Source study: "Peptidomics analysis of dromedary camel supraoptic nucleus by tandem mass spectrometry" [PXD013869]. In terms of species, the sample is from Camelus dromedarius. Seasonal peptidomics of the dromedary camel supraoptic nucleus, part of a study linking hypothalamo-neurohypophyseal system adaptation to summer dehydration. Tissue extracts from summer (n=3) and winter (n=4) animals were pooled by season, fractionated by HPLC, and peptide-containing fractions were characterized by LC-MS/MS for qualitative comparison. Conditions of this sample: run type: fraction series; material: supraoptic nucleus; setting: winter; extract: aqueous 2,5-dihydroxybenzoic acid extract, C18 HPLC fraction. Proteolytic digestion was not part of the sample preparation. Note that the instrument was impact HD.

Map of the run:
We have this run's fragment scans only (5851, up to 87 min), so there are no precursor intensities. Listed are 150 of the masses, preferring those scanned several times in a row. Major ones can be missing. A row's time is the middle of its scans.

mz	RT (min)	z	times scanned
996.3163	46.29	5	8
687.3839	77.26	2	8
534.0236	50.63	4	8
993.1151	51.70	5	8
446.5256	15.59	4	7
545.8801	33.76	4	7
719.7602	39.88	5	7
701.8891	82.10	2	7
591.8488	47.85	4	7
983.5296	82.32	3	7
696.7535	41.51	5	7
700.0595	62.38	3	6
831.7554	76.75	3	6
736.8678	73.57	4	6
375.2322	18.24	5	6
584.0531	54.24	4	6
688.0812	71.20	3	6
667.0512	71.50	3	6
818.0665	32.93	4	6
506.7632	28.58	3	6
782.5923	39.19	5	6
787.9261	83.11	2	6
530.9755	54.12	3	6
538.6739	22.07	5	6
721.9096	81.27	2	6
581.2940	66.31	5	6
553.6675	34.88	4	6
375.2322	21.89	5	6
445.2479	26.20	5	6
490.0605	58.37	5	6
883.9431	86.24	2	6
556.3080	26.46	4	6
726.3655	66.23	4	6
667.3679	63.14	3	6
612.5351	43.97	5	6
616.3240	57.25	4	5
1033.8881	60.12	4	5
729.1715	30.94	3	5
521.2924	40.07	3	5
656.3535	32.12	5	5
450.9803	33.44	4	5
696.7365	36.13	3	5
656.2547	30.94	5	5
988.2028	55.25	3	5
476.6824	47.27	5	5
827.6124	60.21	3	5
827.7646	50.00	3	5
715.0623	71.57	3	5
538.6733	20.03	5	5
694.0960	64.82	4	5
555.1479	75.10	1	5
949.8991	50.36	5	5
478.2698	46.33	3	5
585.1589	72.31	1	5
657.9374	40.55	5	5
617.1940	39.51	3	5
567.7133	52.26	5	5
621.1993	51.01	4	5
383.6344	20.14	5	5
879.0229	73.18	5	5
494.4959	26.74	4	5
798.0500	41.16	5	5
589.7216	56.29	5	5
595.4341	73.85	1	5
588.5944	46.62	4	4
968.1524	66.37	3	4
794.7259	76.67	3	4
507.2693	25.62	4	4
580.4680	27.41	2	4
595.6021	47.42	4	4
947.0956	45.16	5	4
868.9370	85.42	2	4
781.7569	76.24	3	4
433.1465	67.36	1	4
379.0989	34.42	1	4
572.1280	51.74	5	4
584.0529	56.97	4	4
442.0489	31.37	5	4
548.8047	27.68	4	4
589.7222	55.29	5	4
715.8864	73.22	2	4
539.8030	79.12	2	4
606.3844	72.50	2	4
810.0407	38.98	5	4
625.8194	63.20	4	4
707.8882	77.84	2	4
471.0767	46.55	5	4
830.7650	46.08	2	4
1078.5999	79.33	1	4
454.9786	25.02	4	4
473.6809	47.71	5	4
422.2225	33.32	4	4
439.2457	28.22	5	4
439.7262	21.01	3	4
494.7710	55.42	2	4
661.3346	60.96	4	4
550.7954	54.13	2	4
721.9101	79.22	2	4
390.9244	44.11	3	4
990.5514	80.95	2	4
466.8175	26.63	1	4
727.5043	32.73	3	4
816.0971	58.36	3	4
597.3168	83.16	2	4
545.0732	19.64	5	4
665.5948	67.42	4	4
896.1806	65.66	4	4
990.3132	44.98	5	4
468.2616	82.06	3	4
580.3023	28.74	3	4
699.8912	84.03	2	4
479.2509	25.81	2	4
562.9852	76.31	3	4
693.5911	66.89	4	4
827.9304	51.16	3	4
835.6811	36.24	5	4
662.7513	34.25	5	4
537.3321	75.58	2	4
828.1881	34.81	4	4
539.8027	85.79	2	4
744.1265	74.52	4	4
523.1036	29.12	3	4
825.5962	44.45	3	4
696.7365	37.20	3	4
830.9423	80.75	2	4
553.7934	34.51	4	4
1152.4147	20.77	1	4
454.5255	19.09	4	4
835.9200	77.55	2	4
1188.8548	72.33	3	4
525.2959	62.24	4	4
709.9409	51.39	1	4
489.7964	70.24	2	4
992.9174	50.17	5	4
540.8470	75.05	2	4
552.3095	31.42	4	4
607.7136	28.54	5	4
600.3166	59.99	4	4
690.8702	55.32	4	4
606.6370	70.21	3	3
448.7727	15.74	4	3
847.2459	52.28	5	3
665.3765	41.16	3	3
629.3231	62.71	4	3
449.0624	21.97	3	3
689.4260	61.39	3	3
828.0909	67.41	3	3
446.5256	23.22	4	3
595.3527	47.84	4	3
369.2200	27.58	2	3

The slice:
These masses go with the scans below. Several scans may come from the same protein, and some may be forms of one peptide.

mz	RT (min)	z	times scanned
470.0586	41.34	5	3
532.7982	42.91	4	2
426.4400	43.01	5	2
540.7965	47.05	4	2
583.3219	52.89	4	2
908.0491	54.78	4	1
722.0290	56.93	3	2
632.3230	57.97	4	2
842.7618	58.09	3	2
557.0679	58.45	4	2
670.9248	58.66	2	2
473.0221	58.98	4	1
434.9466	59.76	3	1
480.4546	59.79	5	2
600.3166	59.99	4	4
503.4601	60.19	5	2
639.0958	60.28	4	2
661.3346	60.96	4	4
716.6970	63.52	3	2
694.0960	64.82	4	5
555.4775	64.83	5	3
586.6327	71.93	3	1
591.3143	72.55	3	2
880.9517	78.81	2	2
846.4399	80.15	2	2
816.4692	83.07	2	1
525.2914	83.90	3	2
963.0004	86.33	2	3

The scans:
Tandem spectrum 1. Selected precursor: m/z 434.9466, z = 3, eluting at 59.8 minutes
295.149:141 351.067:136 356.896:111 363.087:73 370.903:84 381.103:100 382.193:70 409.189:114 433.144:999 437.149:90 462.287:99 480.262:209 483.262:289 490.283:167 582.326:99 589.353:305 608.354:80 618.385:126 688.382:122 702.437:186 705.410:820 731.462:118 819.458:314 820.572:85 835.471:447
Explained peaks: y4 = 483.262, y5 +V = 582.326, y8 +PGV = 835.471, b8 = 820.572
Call: LILKPGVVHVID - very likely
Source protein: Aquaporin-4 (Cadr_000028501, A0A5N4CHE4)

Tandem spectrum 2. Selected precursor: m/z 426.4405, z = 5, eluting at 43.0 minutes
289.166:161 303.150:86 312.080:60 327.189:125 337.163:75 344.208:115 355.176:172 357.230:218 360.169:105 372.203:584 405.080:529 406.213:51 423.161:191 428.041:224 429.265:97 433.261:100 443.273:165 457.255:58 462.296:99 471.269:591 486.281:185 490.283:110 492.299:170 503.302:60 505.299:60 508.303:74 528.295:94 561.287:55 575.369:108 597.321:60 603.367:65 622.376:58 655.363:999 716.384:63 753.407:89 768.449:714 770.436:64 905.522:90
Explained peaks: y4 = 492.299, y5 +Y = 655.363, y6 +L = 768.449, b3 +VTR = 357.230, b4 +N = 471.269, internal-QAH = 337.163, internal-TRN = 372.203, internal-LYR = 433.261, internal-QTAR = 457.255, internal-LYRG = 490.283
Call: VTRNPQTARQAHLYRGIF - very likely
Source protein: Pyruvate kinase (Cadr_000026320, A0A5N4CF40)

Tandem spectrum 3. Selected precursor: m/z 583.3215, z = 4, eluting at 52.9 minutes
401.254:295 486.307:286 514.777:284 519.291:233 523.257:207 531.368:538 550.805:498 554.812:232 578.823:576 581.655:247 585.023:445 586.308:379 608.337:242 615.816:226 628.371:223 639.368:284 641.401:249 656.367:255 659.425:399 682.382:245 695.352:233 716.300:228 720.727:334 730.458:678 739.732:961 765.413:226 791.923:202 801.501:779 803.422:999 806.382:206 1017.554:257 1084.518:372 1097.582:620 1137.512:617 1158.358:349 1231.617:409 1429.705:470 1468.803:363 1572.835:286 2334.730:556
Explained peaks: y5 = 531.368, y6 +Q = 659.425, y7 +A = 730.458, y8 +A = 801.501, y8(2+) = 401.254, y10(2+) +AV = 486.307, y18(3+) = 639.368, y19(3+) +E = 682.382, y20(3+) +D = 720.727, y21(3+) +G = 739.732, b9(2+) = 514.777, b11(2+) +AM = 615.816, precursor-H2O(4+) = 578.823
Call: LGDEETVRKAMEAVAAQGKAKK - near certain
Source protein: Phosphoglycerate mutase (Cadr_000009383, A0A5N4DKB4)

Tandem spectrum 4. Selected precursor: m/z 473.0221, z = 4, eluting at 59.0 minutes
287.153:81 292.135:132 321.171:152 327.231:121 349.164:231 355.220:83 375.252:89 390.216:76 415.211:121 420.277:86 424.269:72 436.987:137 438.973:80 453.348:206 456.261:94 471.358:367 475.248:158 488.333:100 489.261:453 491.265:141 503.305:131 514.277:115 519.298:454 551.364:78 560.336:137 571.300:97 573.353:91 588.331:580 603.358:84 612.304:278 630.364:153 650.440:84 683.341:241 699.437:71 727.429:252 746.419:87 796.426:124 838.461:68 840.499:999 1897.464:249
Explained peaks: y6 = 630.364, y8 +PI = 840.499, b4 = 489.261, b5 +V = 588.331, b5-NH3 = 571.300, b8-NH3 = 838.461, internal-GPGH = 349.164, internal-PIRAL = 551.364
Call: GQFRVIGPGHPIRALVGD - toss-up
Source protein: Myelin-oligodendrocyte glycoprotein (Cadr_000022171, A0A5N4CT17), if the peptide is right

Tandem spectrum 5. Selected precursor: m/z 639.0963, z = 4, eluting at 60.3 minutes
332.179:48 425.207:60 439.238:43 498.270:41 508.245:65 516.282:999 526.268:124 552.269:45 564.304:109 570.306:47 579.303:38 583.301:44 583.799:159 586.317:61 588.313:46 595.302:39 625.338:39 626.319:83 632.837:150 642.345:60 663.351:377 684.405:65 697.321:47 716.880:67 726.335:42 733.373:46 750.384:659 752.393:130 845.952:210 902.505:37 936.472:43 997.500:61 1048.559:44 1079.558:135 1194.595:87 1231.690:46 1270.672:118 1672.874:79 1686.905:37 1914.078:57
Explained peaks: y5 = 516.282, y6 +F = 663.351, y6(2+) = 332.179, y7 +S = 750.384, b6 = 684.405, b15(2+) = 845.952, b15(3+) = 564.304, y5-H2O = 498.270, b15-H2O = 1672.874
Call: SVRIIDKNGIHDLDNISFPKQGS - toss-up
Source protein: Proteasome subunit beta (Cadr_000013626, A0A5N4DAP7), if the peptide is right

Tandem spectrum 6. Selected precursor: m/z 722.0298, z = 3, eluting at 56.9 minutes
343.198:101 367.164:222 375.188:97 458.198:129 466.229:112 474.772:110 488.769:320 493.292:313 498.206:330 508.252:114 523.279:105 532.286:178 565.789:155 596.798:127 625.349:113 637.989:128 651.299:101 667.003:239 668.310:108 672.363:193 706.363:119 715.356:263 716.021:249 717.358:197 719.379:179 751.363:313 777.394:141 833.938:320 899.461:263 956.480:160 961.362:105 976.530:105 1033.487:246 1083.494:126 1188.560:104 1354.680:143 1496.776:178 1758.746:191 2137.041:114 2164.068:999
Explained peaks: y3 +NSF = 367.164, y4 +M = 498.206, y6 +GI = 668.310, y11 = 1188.560, b4 = 493.292, b9 = 976.530, b9(2+) = 488.769, b10(2+) +S = 532.286, b14 = 1496.776, b15(2+) +G = 777.394, b16(2+) +I = 833.938, b17(2+) +M = 899.461, b18(2+) +N = 956.480, y10-H2O = 1083.494, b10-H2O(2+) = 523.279, precursor-H2O(3+) = 716.021, precursor = 2164.068
Call: KQVHPDTGISSKAM[+15.9949]GIMNSF - very likely
Source protein: Histone H4 (Cadr_000022244, A0A5N4CT25)

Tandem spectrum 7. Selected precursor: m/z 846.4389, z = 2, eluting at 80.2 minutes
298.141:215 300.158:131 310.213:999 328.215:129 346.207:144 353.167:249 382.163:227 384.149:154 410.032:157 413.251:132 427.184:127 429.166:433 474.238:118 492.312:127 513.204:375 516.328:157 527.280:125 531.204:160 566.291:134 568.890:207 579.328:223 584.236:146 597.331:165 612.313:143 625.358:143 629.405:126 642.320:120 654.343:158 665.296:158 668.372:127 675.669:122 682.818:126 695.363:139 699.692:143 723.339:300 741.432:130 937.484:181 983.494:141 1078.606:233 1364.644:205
Explained peaks: y3 +SEF = 382.163, y4 +M = 513.204, y6 +PL = 723.339, y12 = 1364.644, y12(2+) = 682.818, b6 = 625.358, b3-H2O = 310.213, internal-PEA = 298.141, internal-PEAE = 427.184
Call: LTIPEAEKSPLMSEF - very likely
Source protein: Cullin-associated NEDD8-dissociated protein 1 (Cadr_000017032, A0A5N4DFA8)

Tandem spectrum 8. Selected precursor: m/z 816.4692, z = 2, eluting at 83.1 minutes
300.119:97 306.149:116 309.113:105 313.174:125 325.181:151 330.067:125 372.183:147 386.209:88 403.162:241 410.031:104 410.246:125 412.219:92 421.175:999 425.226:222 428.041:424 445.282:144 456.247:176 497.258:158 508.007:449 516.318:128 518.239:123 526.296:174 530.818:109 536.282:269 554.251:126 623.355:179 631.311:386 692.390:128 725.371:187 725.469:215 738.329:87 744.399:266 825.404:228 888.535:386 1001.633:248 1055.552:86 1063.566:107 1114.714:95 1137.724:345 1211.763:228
Explained peaks: y7 = 725.469, y8 +Y = 888.535, y9 +L = 1001.633, y10 +I = 1114.714, y11 +P = 1211.763, b3 +FAS = 306.149, b4 +D = 421.175, b5 +P = 518.239, b6 +I = 631.311, b7 +L = 744.399, b9 +YR = 1063.566, b4-H2O = 403.162, internal-SDP = 300.119
Call: FASDPILYRPVAVAL - near certain
Source protein: Pyruvate kinase (Cadr_000026320, A0A5N4CF40)

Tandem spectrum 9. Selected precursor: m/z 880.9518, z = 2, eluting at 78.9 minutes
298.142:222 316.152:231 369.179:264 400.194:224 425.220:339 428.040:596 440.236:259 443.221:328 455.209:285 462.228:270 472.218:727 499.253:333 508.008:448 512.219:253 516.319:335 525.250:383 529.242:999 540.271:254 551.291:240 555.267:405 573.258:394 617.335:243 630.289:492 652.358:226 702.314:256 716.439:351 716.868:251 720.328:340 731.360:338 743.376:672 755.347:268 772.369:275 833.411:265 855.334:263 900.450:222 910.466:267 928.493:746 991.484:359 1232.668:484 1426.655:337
Explained peaks: y4 = 472.218, y5 +G = 529.242, y6 +T = 630.289, y7 +L = 743.376, y9 +GK = 928.493, b3 +ESV = 316.152, b6 +FQE = 720.328, b7 +L = 833.411, b11 = 1232.668, y5-NH3 = 512.219, b3-H2O = 298.142, b6-H2O = 702.314
Call: ESVFQELGKLTGPNNQ - very likely
Source protein: Secretogranin-2 (Cadr_000007419, A0A5N4E709)

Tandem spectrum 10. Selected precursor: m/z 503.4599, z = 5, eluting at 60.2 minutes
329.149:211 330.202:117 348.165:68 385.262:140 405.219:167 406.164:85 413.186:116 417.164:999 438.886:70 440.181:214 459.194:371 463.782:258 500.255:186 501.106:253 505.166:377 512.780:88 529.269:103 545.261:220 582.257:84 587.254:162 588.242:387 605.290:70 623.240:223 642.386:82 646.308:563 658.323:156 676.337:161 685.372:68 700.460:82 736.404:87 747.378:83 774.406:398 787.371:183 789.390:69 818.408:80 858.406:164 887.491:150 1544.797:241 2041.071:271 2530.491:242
Explained peaks: y4 = 417.164, y5 +K = 545.261, y6 +T = 646.308, y7 +K = 774.406, y8 +L = 887.491, y9(2+) +H = 512.780, b3 +[+42.0106]-SQA = 329.149, b4-H2O = 440.181, b5-H2O = 587.254, b5-NH3 = 588.242, internal-FEK = 405.219, internal-EFE = 406.164
Call: [+42.0106]-SQAEFEKAAEEVKHLKTKPADD - very likely
Source protein: Acyl-CoA-binding protein (Cadr_000006694, A0A5N4E7I5)

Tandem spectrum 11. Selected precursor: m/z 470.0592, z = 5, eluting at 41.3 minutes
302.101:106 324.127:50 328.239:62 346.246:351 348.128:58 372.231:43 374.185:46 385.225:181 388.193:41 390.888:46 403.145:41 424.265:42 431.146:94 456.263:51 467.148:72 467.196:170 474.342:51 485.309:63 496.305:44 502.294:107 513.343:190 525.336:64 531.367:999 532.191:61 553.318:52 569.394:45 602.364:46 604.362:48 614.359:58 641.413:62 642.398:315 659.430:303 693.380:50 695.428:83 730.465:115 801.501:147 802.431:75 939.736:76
Compared with scan 3, this peptide measures about 16.00 Da heavier. Recurring here: scan 3's y5, y6, y7 and y8.
Explained peaks: y3 +AKK = 346.246, y4 +K = 474.342, y5 +G = 531.367, y6 +Q = 659.430, y7 +A = 730.465, y8 +A = 801.501, y3-H2O = 328.239, y6-NH3 = 642.398, internal-GDE = 302.101, internal-AM[+15.9949]E = 348.128, internal-AQGK = 385.225, internal-GDEE = 431.146
Call: LGDEETVRKAM[+15.9949]EAVAAQGKAKK - very likely
Source protein: Phosphoglycerate mutase (Cadr_000009383, A0A5N4DKB4)

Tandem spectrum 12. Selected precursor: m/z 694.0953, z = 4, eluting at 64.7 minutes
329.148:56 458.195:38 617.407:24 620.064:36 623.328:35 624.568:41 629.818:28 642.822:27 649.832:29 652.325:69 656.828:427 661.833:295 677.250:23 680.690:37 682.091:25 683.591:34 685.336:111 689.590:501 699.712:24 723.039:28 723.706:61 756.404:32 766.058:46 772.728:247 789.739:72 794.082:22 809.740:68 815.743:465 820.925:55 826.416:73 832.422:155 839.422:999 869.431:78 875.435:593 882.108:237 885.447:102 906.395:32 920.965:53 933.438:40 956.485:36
Compared with scan 10, this peptide measures about 260.09 Da heavier. The peaks in common include scan 10's b3. Moved by the same mass, divided by the ion's charge: scan 10's y4 to 677.250 (y6 here), y6 to 906.395 (y8 here), y9(2+) to 642.822 (y11(2+) here).
Explained peaks: y6 = 677.250, y8 +TK = 906.395, y11(2+) +HLK = 642.822, y13(2+) +VK = 756.404, y14(2+) +E = 820.925, y15(2+) +E = 885.447, y16(2+) +A = 920.965, y17(2+) +A = 956.485, y18(3+) +K = 680.690, y19(3+) +E = 723.706, y20(3+) +F = 772.728, y21(3+) +E = 815.743, y22(3+) +A = 839.422, y22(4+) = 629.818, y23(3+) +Q = 882.108, y23(4+) = 661.833, b3 +[+42.0106]-SQA = 329.148, b4 +E = 458.195, b8 = 933.438, b16(3+) = 623.328, b18(3+) +TK = 699.712, b21(3+) +PAD = 794.082, b22(3+) +D = 832.422, b23(3+) +E = 875.435, precursor-H2O(4+) = 689.590
Call: [+42.0106]-SQAEFEKAAEEVKHLKTKPADDEM - near certain
Source protein: Acyl-CoA-binding protein (Cadr_000006694, A0A5N4E7I5)

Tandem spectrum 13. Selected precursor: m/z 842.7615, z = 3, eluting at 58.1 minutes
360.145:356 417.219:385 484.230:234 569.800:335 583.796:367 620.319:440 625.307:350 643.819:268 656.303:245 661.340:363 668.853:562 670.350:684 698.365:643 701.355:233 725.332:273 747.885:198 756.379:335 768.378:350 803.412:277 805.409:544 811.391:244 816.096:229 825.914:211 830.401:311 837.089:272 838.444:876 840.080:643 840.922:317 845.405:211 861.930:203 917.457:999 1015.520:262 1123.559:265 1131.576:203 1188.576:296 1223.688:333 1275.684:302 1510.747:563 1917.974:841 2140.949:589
Explained peaks: y4 = 417.219, y7 +TER = 803.412, y8 +N = 917.457, y11 +GDV = 1188.576, b6 = 811.391, b9(2+) +KQA = 569.800, b10(2+) +T = 620.319, b12(2+) +VG = 698.365, b13 +D = 1510.747, b14(2+) +V = 805.409, b11-NH3(2+) = 661.340, b20-H2O(2+) = 1123.559, precursor-NH3(3+) = 837.089
Call: FIYSHYKQATVGDVNTERPGML - very likely
Source protein: Acyl-CoA-binding protein (Cadr_000006694, A0A5N4E7I5)

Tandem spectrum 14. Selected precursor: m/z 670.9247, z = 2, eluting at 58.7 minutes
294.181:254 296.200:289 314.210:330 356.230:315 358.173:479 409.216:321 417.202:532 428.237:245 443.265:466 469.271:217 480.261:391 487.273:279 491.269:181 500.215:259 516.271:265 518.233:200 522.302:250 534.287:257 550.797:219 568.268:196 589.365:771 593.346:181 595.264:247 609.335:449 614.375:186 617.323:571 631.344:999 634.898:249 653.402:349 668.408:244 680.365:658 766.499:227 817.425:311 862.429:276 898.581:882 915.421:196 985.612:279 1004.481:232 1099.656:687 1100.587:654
Explained peaks: y5 = 589.365, y8 +PLV = 898.581, y9 +S = 985.612, y10 +N = 1099.656, y11(2+) +K = 614.375, b3 +LKN = 356.230, b4 +S = 443.265, b6 +PL = 653.402, b5-H2O = 522.302
Call: LKNSPLVSRLTL - near certain
Source protein: Malate dehydrogenase (Cadr_000023726, A0A5N4CXG3)

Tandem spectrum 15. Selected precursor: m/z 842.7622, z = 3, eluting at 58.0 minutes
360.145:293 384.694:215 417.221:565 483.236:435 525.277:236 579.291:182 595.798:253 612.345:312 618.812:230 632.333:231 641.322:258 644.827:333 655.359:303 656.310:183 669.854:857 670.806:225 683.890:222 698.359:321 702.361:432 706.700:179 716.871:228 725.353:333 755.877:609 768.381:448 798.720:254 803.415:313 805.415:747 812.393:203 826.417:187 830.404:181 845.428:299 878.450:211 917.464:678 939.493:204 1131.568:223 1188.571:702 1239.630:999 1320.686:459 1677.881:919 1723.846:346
The same precursor as scan 13 and at about the same time. Recurring here: scan 13's b12(2+), b14(2+), y4, y7, y8 and y11.
Explained peaks: y4 = 417.221, y6 +ER = 702.361, y7 +T = 803.415, y8 +N = 917.464, y10 +DV = 1131.568, y11 +G = 1188.571, b7 = 939.493, b10 +QAT = 1239.630, b11(2+) +V = 669.854, b12(2+) +G = 698.359, b13(2+) +D = 755.877, b14(2+) +V = 805.415, b15 +N = 1723.846, b8-H2O(2+) = 525.277, b11-H2O = 1320.686
Call: FIYSHYKQATVGDVNTERPGML - very likely
Source protein: Acyl-CoA-binding protein (Cadr_000006694, A0A5N4E7I5)

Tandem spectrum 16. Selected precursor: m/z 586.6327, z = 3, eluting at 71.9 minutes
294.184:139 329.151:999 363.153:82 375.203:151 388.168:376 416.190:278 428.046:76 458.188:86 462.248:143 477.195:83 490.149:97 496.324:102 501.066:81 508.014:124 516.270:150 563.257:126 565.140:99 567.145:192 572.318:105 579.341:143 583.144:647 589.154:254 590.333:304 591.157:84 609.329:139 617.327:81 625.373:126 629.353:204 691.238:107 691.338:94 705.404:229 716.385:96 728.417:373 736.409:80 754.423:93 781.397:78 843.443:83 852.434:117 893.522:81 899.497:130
Explained peaks: y4 = 496.324, y5 +E = 625.373, y6 +E = 754.423, b3 +[+42.0106]-SQA = 329.151, b4 +E = 458.188, y6-H2O = 736.409
Call: [+42.0106]-SQAEFEKAAEEVKHL - very likely
Source protein: Acyl-CoA-binding protein (Cadr_000006694, A0A5N4E7I5)

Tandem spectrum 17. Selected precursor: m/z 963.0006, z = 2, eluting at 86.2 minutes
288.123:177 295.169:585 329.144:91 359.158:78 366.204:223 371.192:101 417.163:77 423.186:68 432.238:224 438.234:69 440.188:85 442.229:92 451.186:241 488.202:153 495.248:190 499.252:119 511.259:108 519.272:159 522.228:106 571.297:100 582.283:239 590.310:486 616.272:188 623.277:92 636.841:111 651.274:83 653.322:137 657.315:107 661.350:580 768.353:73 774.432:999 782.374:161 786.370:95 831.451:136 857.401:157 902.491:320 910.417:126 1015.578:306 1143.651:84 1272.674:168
Explained peaks: y2 +YL = 295.169, y3 +A = 366.204, y4 +E = 495.248, y5 +S = 582.283, y6 +A = 653.322, y7 +E = 782.374, y8 +Q = 910.417, b3 +RFQ = 432.238, b4 +S = 519.272, b5 +A = 590.310, b6 +A = 661.350, b7 +I = 774.432, b8 +G = 831.451, b9 +A = 902.491, b10 +L = 1015.578, b11 +Q = 1143.651, b12 +E = 1272.674, b12(2+) = 636.841, internal-EAS = 288.123, internal-ASEA = 359.158, internal-EASE = 417.163, internal-SEAY = 451.186
Call: RFQSAAIGALQEASEAYL - near certain
Source protein: a variant or close relative of Histone H3 (Histone H3, A0A5N4CP29)

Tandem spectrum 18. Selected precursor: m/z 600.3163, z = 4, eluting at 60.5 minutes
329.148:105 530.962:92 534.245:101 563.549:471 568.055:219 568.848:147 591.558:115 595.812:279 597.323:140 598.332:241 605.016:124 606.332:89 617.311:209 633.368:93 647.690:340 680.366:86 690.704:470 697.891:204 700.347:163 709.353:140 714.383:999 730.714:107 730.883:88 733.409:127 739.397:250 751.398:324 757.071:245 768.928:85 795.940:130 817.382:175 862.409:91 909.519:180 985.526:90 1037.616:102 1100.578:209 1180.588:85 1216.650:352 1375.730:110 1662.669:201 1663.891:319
Against scan 12, the neutral mass is about 375.12 Da lighter. The peaks in common include that scan's b3. Shifted by that mass, divided by the ion's charge: scan 12's y13(2+) to 568.848 (y10(2+) here), y14(2+) to 633.368 (y11(2+) here), y15(2+) to 697.891 (y12(2+) here), y16(2+) to 733.409 (y13(2+) here), y17(2+) to 768.928 (y14(2+) here).
Explained peaks: y8 = 909.519, y9 +K = 1037.616, y10(2+) +V = 568.848, y11(2+) +E = 633.368, y12(2+) +E = 697.891, y13(2+) +A = 733.409, y14(2+) +A = 768.928, y17(3+) +FEK = 647.690, y18(3+) +E = 690.704, y19(3+) +A = 714.383, y20(3+) +Q = 757.071, y20(4+) = 568.055, b3 +[+42.0106]-SQA = 329.148, precursor-H2O(4+) = 595.812
Call: [+42.0106]-SQAEFEKAAEEVKHLKTKPAD - near certain
Source protein: Acyl-CoA-binding protein (Cadr_000006694, A0A5N4E7I5)

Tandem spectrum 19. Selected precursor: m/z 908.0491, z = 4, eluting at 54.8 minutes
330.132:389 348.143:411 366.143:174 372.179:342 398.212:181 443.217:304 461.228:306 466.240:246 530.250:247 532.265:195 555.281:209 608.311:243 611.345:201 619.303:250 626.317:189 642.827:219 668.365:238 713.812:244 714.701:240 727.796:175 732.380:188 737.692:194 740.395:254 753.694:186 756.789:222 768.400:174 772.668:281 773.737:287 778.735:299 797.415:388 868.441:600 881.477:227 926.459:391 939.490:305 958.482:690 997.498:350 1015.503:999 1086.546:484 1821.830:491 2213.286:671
Explained peaks: none made
Call: no peptide assigned

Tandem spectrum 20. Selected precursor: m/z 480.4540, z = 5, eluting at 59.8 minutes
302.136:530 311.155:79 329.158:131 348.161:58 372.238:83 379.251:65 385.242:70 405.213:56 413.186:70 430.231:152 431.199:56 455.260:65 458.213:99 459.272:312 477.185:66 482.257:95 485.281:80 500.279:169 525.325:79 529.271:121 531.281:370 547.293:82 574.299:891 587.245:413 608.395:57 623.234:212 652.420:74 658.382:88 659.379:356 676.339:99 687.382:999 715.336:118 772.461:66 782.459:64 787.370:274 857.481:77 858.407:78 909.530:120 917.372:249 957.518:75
Relative to scan 10, this peptide measures about 115.03 Da lighter. Moved by the same mass: scan 10's y4 to 302.136 (y3 here), y5 to 430.231 (y4 here), y6 to 531.281 (y5 here), y7 to 659.379 (y6 here), y8 to 772.461 (y7 here).
Explained peaks: y3 +PAD = 302.136, y4 +K = 430.231, y5 +T = 531.281, y6 +K = 659.379, y7 +L = 772.461, y8 +H = 909.530, y8(2+) = 455.260, b5-H2O = 587.245, b8-H2O(2+) = 458.213, internal-FEK = 405.213
Call: [+42.0106]-SQAEFEKAAEEVKHLKTKPAD - very likely
Source protein: Acyl-CoA-binding protein (Cadr_000006694, A0A5N4E7I5)

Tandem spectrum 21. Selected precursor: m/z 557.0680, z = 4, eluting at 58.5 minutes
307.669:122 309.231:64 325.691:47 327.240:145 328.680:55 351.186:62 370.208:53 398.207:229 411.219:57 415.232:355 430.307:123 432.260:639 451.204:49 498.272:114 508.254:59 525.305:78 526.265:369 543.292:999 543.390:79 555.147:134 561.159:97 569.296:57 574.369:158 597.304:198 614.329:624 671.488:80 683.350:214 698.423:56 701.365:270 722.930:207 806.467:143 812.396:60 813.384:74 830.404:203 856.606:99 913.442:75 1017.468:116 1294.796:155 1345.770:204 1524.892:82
Explained peaks: y4 = 430.307, y5 +I = 543.390, y6 +K = 671.488, y8 +GK = 856.606, y11(2+) +SGF = 574.369, y12 +F = 1294.796, y13(2+) +T = 698.423, y14 +E = 1524.892, y15(2+) +S = 806.467, b4 = 415.232, b5 +Q = 543.292, b6 +A = 614.329, b6(2+) = 307.669, b7 +S = 701.365, b7(2+) = 351.186, b8 +E = 830.404, b4-NH3 = 398.207, b5-NH3 = 526.265, b6-NH3 = 597.304, b7-H2O = 683.350, b8-H2O = 812.396, b8-NH3 = 813.384, b9-H2O = 913.442
Call: KTANQASETFSGFGKKIGLLK - near certain
Source protein: Adipogenesis regulatory factor (Cadr_000009002, A0A5N4DJ89)

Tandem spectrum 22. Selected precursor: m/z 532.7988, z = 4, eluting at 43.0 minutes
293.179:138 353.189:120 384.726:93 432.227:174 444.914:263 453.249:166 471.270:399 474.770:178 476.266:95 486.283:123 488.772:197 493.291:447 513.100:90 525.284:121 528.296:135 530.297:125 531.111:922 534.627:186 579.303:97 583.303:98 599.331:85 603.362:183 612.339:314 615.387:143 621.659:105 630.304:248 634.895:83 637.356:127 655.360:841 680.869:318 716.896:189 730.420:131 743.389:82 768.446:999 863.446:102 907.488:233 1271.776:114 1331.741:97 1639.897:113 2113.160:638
Same neutral mass as scan 2, in a different charge state and at about the same time. Recurring here: that scan's b4, y5 and y6.
Explained peaks: y5 = 655.360, y6 +L = 768.446, y6(2+) = 384.726, y7(2+) +H = 453.249, y8(2+) +A = 488.772, y11 +ARQ = 1331.741, y12(2+) +T = 716.896, b4 = 471.270, b11(2+) = 612.339, b12(2+) +H = 680.869, y14-H2O = 1639.897, precursor-H2O(4+) = 528.296
Call: VTRNPQTARQAHLYRGIF - very likely
Source protein: Pyruvate kinase (Cadr_000026320, A0A5N4CF40)

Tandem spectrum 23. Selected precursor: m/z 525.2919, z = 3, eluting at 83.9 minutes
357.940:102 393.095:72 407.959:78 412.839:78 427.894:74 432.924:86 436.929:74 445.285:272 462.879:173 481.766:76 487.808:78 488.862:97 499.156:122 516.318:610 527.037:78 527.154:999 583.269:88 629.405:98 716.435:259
Explained peaks: y4 = 445.285, y5 +A = 516.318, y6 +L = 629.405, y7 +S = 716.435, b6-H2O = 583.269
Call: ATLADEVSASLAKQGL - very likely
Source protein: Microtubule-associated protein (Cadr_000019613, A0A5N4D0Z7)

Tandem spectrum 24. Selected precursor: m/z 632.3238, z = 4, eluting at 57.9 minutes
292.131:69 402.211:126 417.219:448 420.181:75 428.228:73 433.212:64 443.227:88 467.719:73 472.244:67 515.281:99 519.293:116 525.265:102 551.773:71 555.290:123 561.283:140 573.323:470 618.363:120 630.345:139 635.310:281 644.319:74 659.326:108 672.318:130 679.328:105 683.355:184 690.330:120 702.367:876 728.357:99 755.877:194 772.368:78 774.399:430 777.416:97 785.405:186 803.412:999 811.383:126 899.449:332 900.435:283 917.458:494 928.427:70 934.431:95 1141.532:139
The same neutral mass as scan 15, at another charge and at about the same time. The peaks in common include that scan's b13(2+), y4, y6, y7 and y8.
Explained peaks: y4 = 417.219, y5 +R = 573.323, y6 +E = 702.367, y7 +T = 803.412, y7(2+) = 402.211, y8 +N = 917.458, y12(2+) = 644.319, b6 = 811.383, b13(2+) = 755.877, y7-H2O = 785.405, y8-H2O = 899.449, y8-NH3 = 900.435, b8-H2O(2+) = 525.265, b9-NH3(2+) = 561.283
Call: FIYSHYKQATVGDVNTERPGML - very likely
Source protein: Acyl-CoA-binding protein (Cadr_000006694, A0A5N4E7I5)

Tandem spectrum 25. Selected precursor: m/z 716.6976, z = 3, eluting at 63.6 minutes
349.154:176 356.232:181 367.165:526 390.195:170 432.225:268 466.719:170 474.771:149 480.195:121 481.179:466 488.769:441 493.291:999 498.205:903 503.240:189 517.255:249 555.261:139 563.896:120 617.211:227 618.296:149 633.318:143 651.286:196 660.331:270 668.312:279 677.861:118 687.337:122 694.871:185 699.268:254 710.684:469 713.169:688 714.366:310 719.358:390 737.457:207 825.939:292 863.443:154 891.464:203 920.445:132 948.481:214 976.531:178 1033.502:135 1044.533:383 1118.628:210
Relative to scan 6, this peptide measures about 16.00 Da lighter. Recurring here: scan 6's b4, b9, b9(2+), y3, y4 and y6. Shifted by that mass, divided by the ion's charge: that scan's b16(2+) to 825.939, b17(2+) to 891.464, b18(2+) to 948.481.
Explained peaks: y3 +NSF = 367.165, y4 +M = 498.205, y6 +GI = 668.312, b3 +KQV = 356.232, b4 +H = 493.291, b8 = 863.443, b8(2+) = 432.225, b9 +I = 976.531, b9(2+) = 488.769, b16(2+) = 825.939, b17(2+) +M = 891.464, b18(2+) +N = 948.481, y3-H2O = 349.154, y4-H2O = 480.195, y4-NH3 = 481.179, y6-NH3 = 651.286, precursor-H2O(3+) = 710.684
Call: KQVHPDTGISSKAMGIMNSF - very likely
Source protein: Histone H4 (Cadr_000022244, A0A5N4CT25)

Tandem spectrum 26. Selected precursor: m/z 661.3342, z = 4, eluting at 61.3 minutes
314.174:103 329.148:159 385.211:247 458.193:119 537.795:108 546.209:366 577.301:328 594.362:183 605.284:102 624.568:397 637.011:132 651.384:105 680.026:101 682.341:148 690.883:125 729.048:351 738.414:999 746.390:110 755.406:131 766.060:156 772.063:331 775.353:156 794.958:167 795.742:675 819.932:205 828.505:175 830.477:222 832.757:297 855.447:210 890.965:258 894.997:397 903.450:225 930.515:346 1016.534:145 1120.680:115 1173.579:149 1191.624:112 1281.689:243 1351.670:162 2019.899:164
Compared with scan 10, the neutral mass is about 129.04 Da heavier. Shared peaks include scan 10's b3. Moved by the same mass, divided by the ion's charge: scan 10's y4 to 546.209 (y5 here), y6 to 775.353 (y7 here), y7 to 903.450 (y8 here), y8 to 1016.534 (y9 here), y9(2+) to 577.301 (y10(2+) here).
Explained peaks: y5 = 546.209, y7 +TK = 775.353, y8 +K = 903.450, y9 +L = 1016.534, y10(2+) +H = 577.301, y11 +K = 1281.689, y12(2+) +V = 690.883, y13(2+) +E = 755.406, y14(2+) +E = 819.932, y15(2+) +A = 855.447, y16(2+) +A = 890.965, y17(3+) +K = 637.011, y18(3+) +E = 680.026, y19(3+) +F = 729.048, y20(3+) +E = 772.063, y21(3+) +A = 795.742, b3 +[+42.0106]-SQA = 329.148, b4 +E = 458.193
Call: [+42.0106]-SQAEFEKAAEEVKHLKTKPADDE - near certain
Source protein: Acyl-CoA-binding protein (Cadr_000006694, A0A5N4E7I5)

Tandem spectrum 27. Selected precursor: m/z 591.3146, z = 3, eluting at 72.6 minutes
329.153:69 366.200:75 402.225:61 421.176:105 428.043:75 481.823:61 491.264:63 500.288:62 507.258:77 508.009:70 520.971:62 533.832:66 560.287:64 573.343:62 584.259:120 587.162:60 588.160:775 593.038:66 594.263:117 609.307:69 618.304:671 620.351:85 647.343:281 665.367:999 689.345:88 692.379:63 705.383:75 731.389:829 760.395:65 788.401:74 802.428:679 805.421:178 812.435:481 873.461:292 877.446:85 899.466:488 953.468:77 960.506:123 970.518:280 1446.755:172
Explained peaks: y6 = 665.367, y7 +F = 812.435, y8 +S = 899.466, y9 +A = 970.518, b5 = 618.304, b6 +L = 731.389, b6(2+) = 366.200, b7 +A = 802.428, b8 +A = 873.461, b9 +S = 960.506, y9-NH3 = 953.468
Call: FREANLAASFGKSINF - very likely
Source protein: Dihydrolipoyl dehydrogenase (Cadr_000007787, A0A5N4DYT5)

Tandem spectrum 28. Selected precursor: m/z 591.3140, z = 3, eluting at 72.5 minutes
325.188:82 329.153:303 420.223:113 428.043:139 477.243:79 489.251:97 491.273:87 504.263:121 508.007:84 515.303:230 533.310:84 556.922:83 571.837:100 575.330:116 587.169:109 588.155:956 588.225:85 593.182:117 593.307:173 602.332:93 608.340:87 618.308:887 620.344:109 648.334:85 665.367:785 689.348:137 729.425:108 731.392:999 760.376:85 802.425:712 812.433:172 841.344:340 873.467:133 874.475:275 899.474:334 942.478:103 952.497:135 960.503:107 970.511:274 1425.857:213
Same precursor as scan 27 and at about the same time. Recurring here: scan 27's b6, b7, b8, b9, y6, y7, y8 and y9.
Explained peaks: y5 = 608.340, y6 +G = 665.367, y7 +F = 812.433, y8 +S = 899.474, y9 +A = 970.511, b4 = 504.263, b5 +N = 618.308, b6 +L = 731.392, b7 +A = 802.425, b8 +A = 873.467, b9 +S = 960.503, y6-NH3 = 648.334, y9-H2O = 952.497, y9-NH3(2+) = 477.243, b9-H2O = 942.478
Call: FREANLAASFGKSINF - near certain
Source protein: Dihydrolipoyl dehydrogenase (Cadr_000007787, A0A5N4DYT5)

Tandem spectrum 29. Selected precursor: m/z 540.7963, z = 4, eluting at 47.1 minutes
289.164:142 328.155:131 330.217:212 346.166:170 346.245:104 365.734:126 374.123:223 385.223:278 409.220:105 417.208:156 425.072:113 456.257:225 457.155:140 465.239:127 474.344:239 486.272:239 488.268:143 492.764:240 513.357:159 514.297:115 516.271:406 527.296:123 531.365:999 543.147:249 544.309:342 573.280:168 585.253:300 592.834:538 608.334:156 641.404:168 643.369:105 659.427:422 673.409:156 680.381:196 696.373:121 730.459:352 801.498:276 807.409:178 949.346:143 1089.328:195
Relative to scan 3, this peptide measures about 170.10 Da lighter. The peaks in common include scan 3's y5, y6, y7 and y8.
Explained peaks: y3 +AKK = 346.245, y4 +K = 474.344, y5 +G = 531.365, y6 +Q = 659.427, y6(2+) = 330.217, y7 +A = 730.459, y7(2+) = 365.734, y8 +A = 801.498, b3 +DEE = 374.123, b8(2+) = 465.239, b4-H2O = 457.155, internal-AQGK = 385.223, internal-ETVR = 486.272
Call: DEETVRKAMEAVAAQGKAKK - very likely
Source protein: Phosphoglycerate mutase (Cadr_000009383, A0A5N4DKB4)

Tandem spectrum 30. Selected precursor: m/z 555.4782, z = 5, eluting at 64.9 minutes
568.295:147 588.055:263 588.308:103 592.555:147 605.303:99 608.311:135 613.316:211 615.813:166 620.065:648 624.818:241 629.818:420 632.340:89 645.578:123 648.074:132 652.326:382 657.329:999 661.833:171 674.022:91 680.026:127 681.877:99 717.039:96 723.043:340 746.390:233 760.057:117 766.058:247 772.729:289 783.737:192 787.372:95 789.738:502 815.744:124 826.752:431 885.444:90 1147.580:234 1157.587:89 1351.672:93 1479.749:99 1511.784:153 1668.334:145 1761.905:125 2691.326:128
Same neutral mass as scan 12, at another charge and at about the same time. Shared peaks include scan 12's y15(2+), y20(3+) and y21(3+).
Explained peaks: y10 = 1147.580, y13 +VKH = 1511.784, y15(2+) +EE = 885.444, y20(3+) = 772.729, y21(3+) +E = 815.744
Call: [+42.0106]-SQAEFEKAAEEVKHLKTKPADDEM - toss-up
Source protein: Acyl-CoA-binding protein (Cadr_000006694, A0A5N4E7I5), if the peptide is right

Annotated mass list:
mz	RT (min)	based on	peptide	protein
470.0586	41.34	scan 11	LGDEETVRKAM[+15.9949]EAVAAQGKAKK	Phosphoglycerate mutase (A0A5N4DKB4)
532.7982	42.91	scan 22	VTRNPQTARQAHLYRGIF	Pyruvate kinase (A0A5N4CF40)
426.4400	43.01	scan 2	VTRNPQTARQAHLYRGIF	Pyruvate kinase (A0A5N4CF40)
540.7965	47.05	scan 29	DEETVRKAMEAVAAQGKAKK	Phosphoglycerate mutase (A0A5N4DKB4)
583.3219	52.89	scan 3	LGDEETVRKAMEAVAAQGKAKK	Phosphoglycerate mutase (A0A5N4DKB4)
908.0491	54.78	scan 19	not assigned	-
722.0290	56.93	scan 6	KQVHPDTGISSKAM[+15.9949]GIMNSF	Histone H4 (A0A5N4CT25)
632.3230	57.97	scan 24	FIYSHYKQATVGDVNTERPGML	Acyl-CoA-binding protein (A0A5N4E7I5)
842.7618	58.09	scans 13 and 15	FIYSHYKQATVGDVNTERPGML	Acyl-CoA-binding protein (A0A5N4E7I5)
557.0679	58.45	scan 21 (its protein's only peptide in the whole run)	KTANQASETFSGFGKKIGLLK	Adipogenesis regulatory factor (A0A5N4DJ89) (rests on one peptide)
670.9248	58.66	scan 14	LKNSPLVSRLTL	Malate dehydrogenase (A0A5N4CXG3)
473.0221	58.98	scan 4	GQFRVIGPGHPIRALVGD (uncertain)	Myelin-oligodendrocyte glycoprotein (A0A5N4CT17), if the peptide is right
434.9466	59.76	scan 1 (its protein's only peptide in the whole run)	LILKPGVVHVID	Aquaporin-4 (A0A5N4CHE4) (rests on one peptide)
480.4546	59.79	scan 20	[+42.0106]-SQAEFEKAAEEVKHLKTKPAD	Acyl-CoA-binding protein (A0A5N4E7I5)
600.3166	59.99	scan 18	[+42.0106]-SQAEFEKAAEEVKHLKTKPAD	Acyl-CoA-binding protein (A0A5N4E7I5)
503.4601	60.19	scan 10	[+42.0106]-SQAEFEKAAEEVKHLKTKPADD	Acyl-CoA-binding protein (A0A5N4E7I5)
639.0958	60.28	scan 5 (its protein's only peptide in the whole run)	SVRIIDKNGIHDLDNISFPKQGS (uncertain)	Proteasome subunit beta (A0A5N4DAP7), if the peptide is right (rests on one peptide)
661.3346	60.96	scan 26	[+42.0106]-SQAEFEKAAEEVKHLKTKPADDE	Acyl-CoA-binding protein (A0A5N4E7I5)
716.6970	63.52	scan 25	KQVHPDTGISSKAMGIMNSF	Histone H4 (A0A5N4CT25)
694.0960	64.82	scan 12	[+42.0106]-SQAEFEKAAEEVKHLKTKPADDEM	Acyl-CoA-binding protein (A0A5N4E7I5)
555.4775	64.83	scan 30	[+42.0106]-SQAEFEKAAEEVKHLKTKPADDEM (uncertain)	Acyl-CoA-binding protein (A0A5N4E7I5), if the peptide is right
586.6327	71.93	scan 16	[+42.0106]-SQAEFEKAAEEVKHL	Acyl-CoA-binding protein (A0A5N4E7I5)
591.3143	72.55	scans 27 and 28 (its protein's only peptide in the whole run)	FREANLAASFGKSINF	Dihydrolipoyl dehydrogenase (A0A5N4DYT5) (rests on one peptide)
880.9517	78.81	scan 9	ESVFQELGKLTGPNNQ	Secretogranin-2 (A0A5N4E709)
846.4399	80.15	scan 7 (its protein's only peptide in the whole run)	LTIPEAEKSPLMSEF	Cullin-associated NEDD8-dissociated protein 1 (A0A5N4DFA8) (rests on one peptide)
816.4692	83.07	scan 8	FASDPILYRPVAVAL	Pyruvate kinase (A0A5N4CF40)
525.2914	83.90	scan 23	ATLADEVSASLAKQGL	Microtubule-associated protein (A0A5N4D0Z7)
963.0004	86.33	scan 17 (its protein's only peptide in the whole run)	RFQSAAIGALQEASEAYL	a variant or close relative of Histone H3 (rests on one peptide)

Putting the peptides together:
- Scans 2, 8 and 22: 2 peptides of Pyruvate kinase (Cadr_000026320, A0A5N4CF40). These scans cover residues 134-148 and 532-549 of its 610 residues.
- Scans 3, 11 and 29: 2 peptides of Phosphoglycerate mutase (Cadr_000009383, A0A5N4DKB4). These scans cover residues 233-254 of its 254 residues.
- Scans 10, 12, 13, 15, 16, 18, 20, 24 and 26: 6 peptides of Acyl-CoA-binding protein (Cadr_000006694, A0A5N4E7I5). These scans cover residues 2-25 and 27-48 of its 87 residues. Scan 30 may belong here too.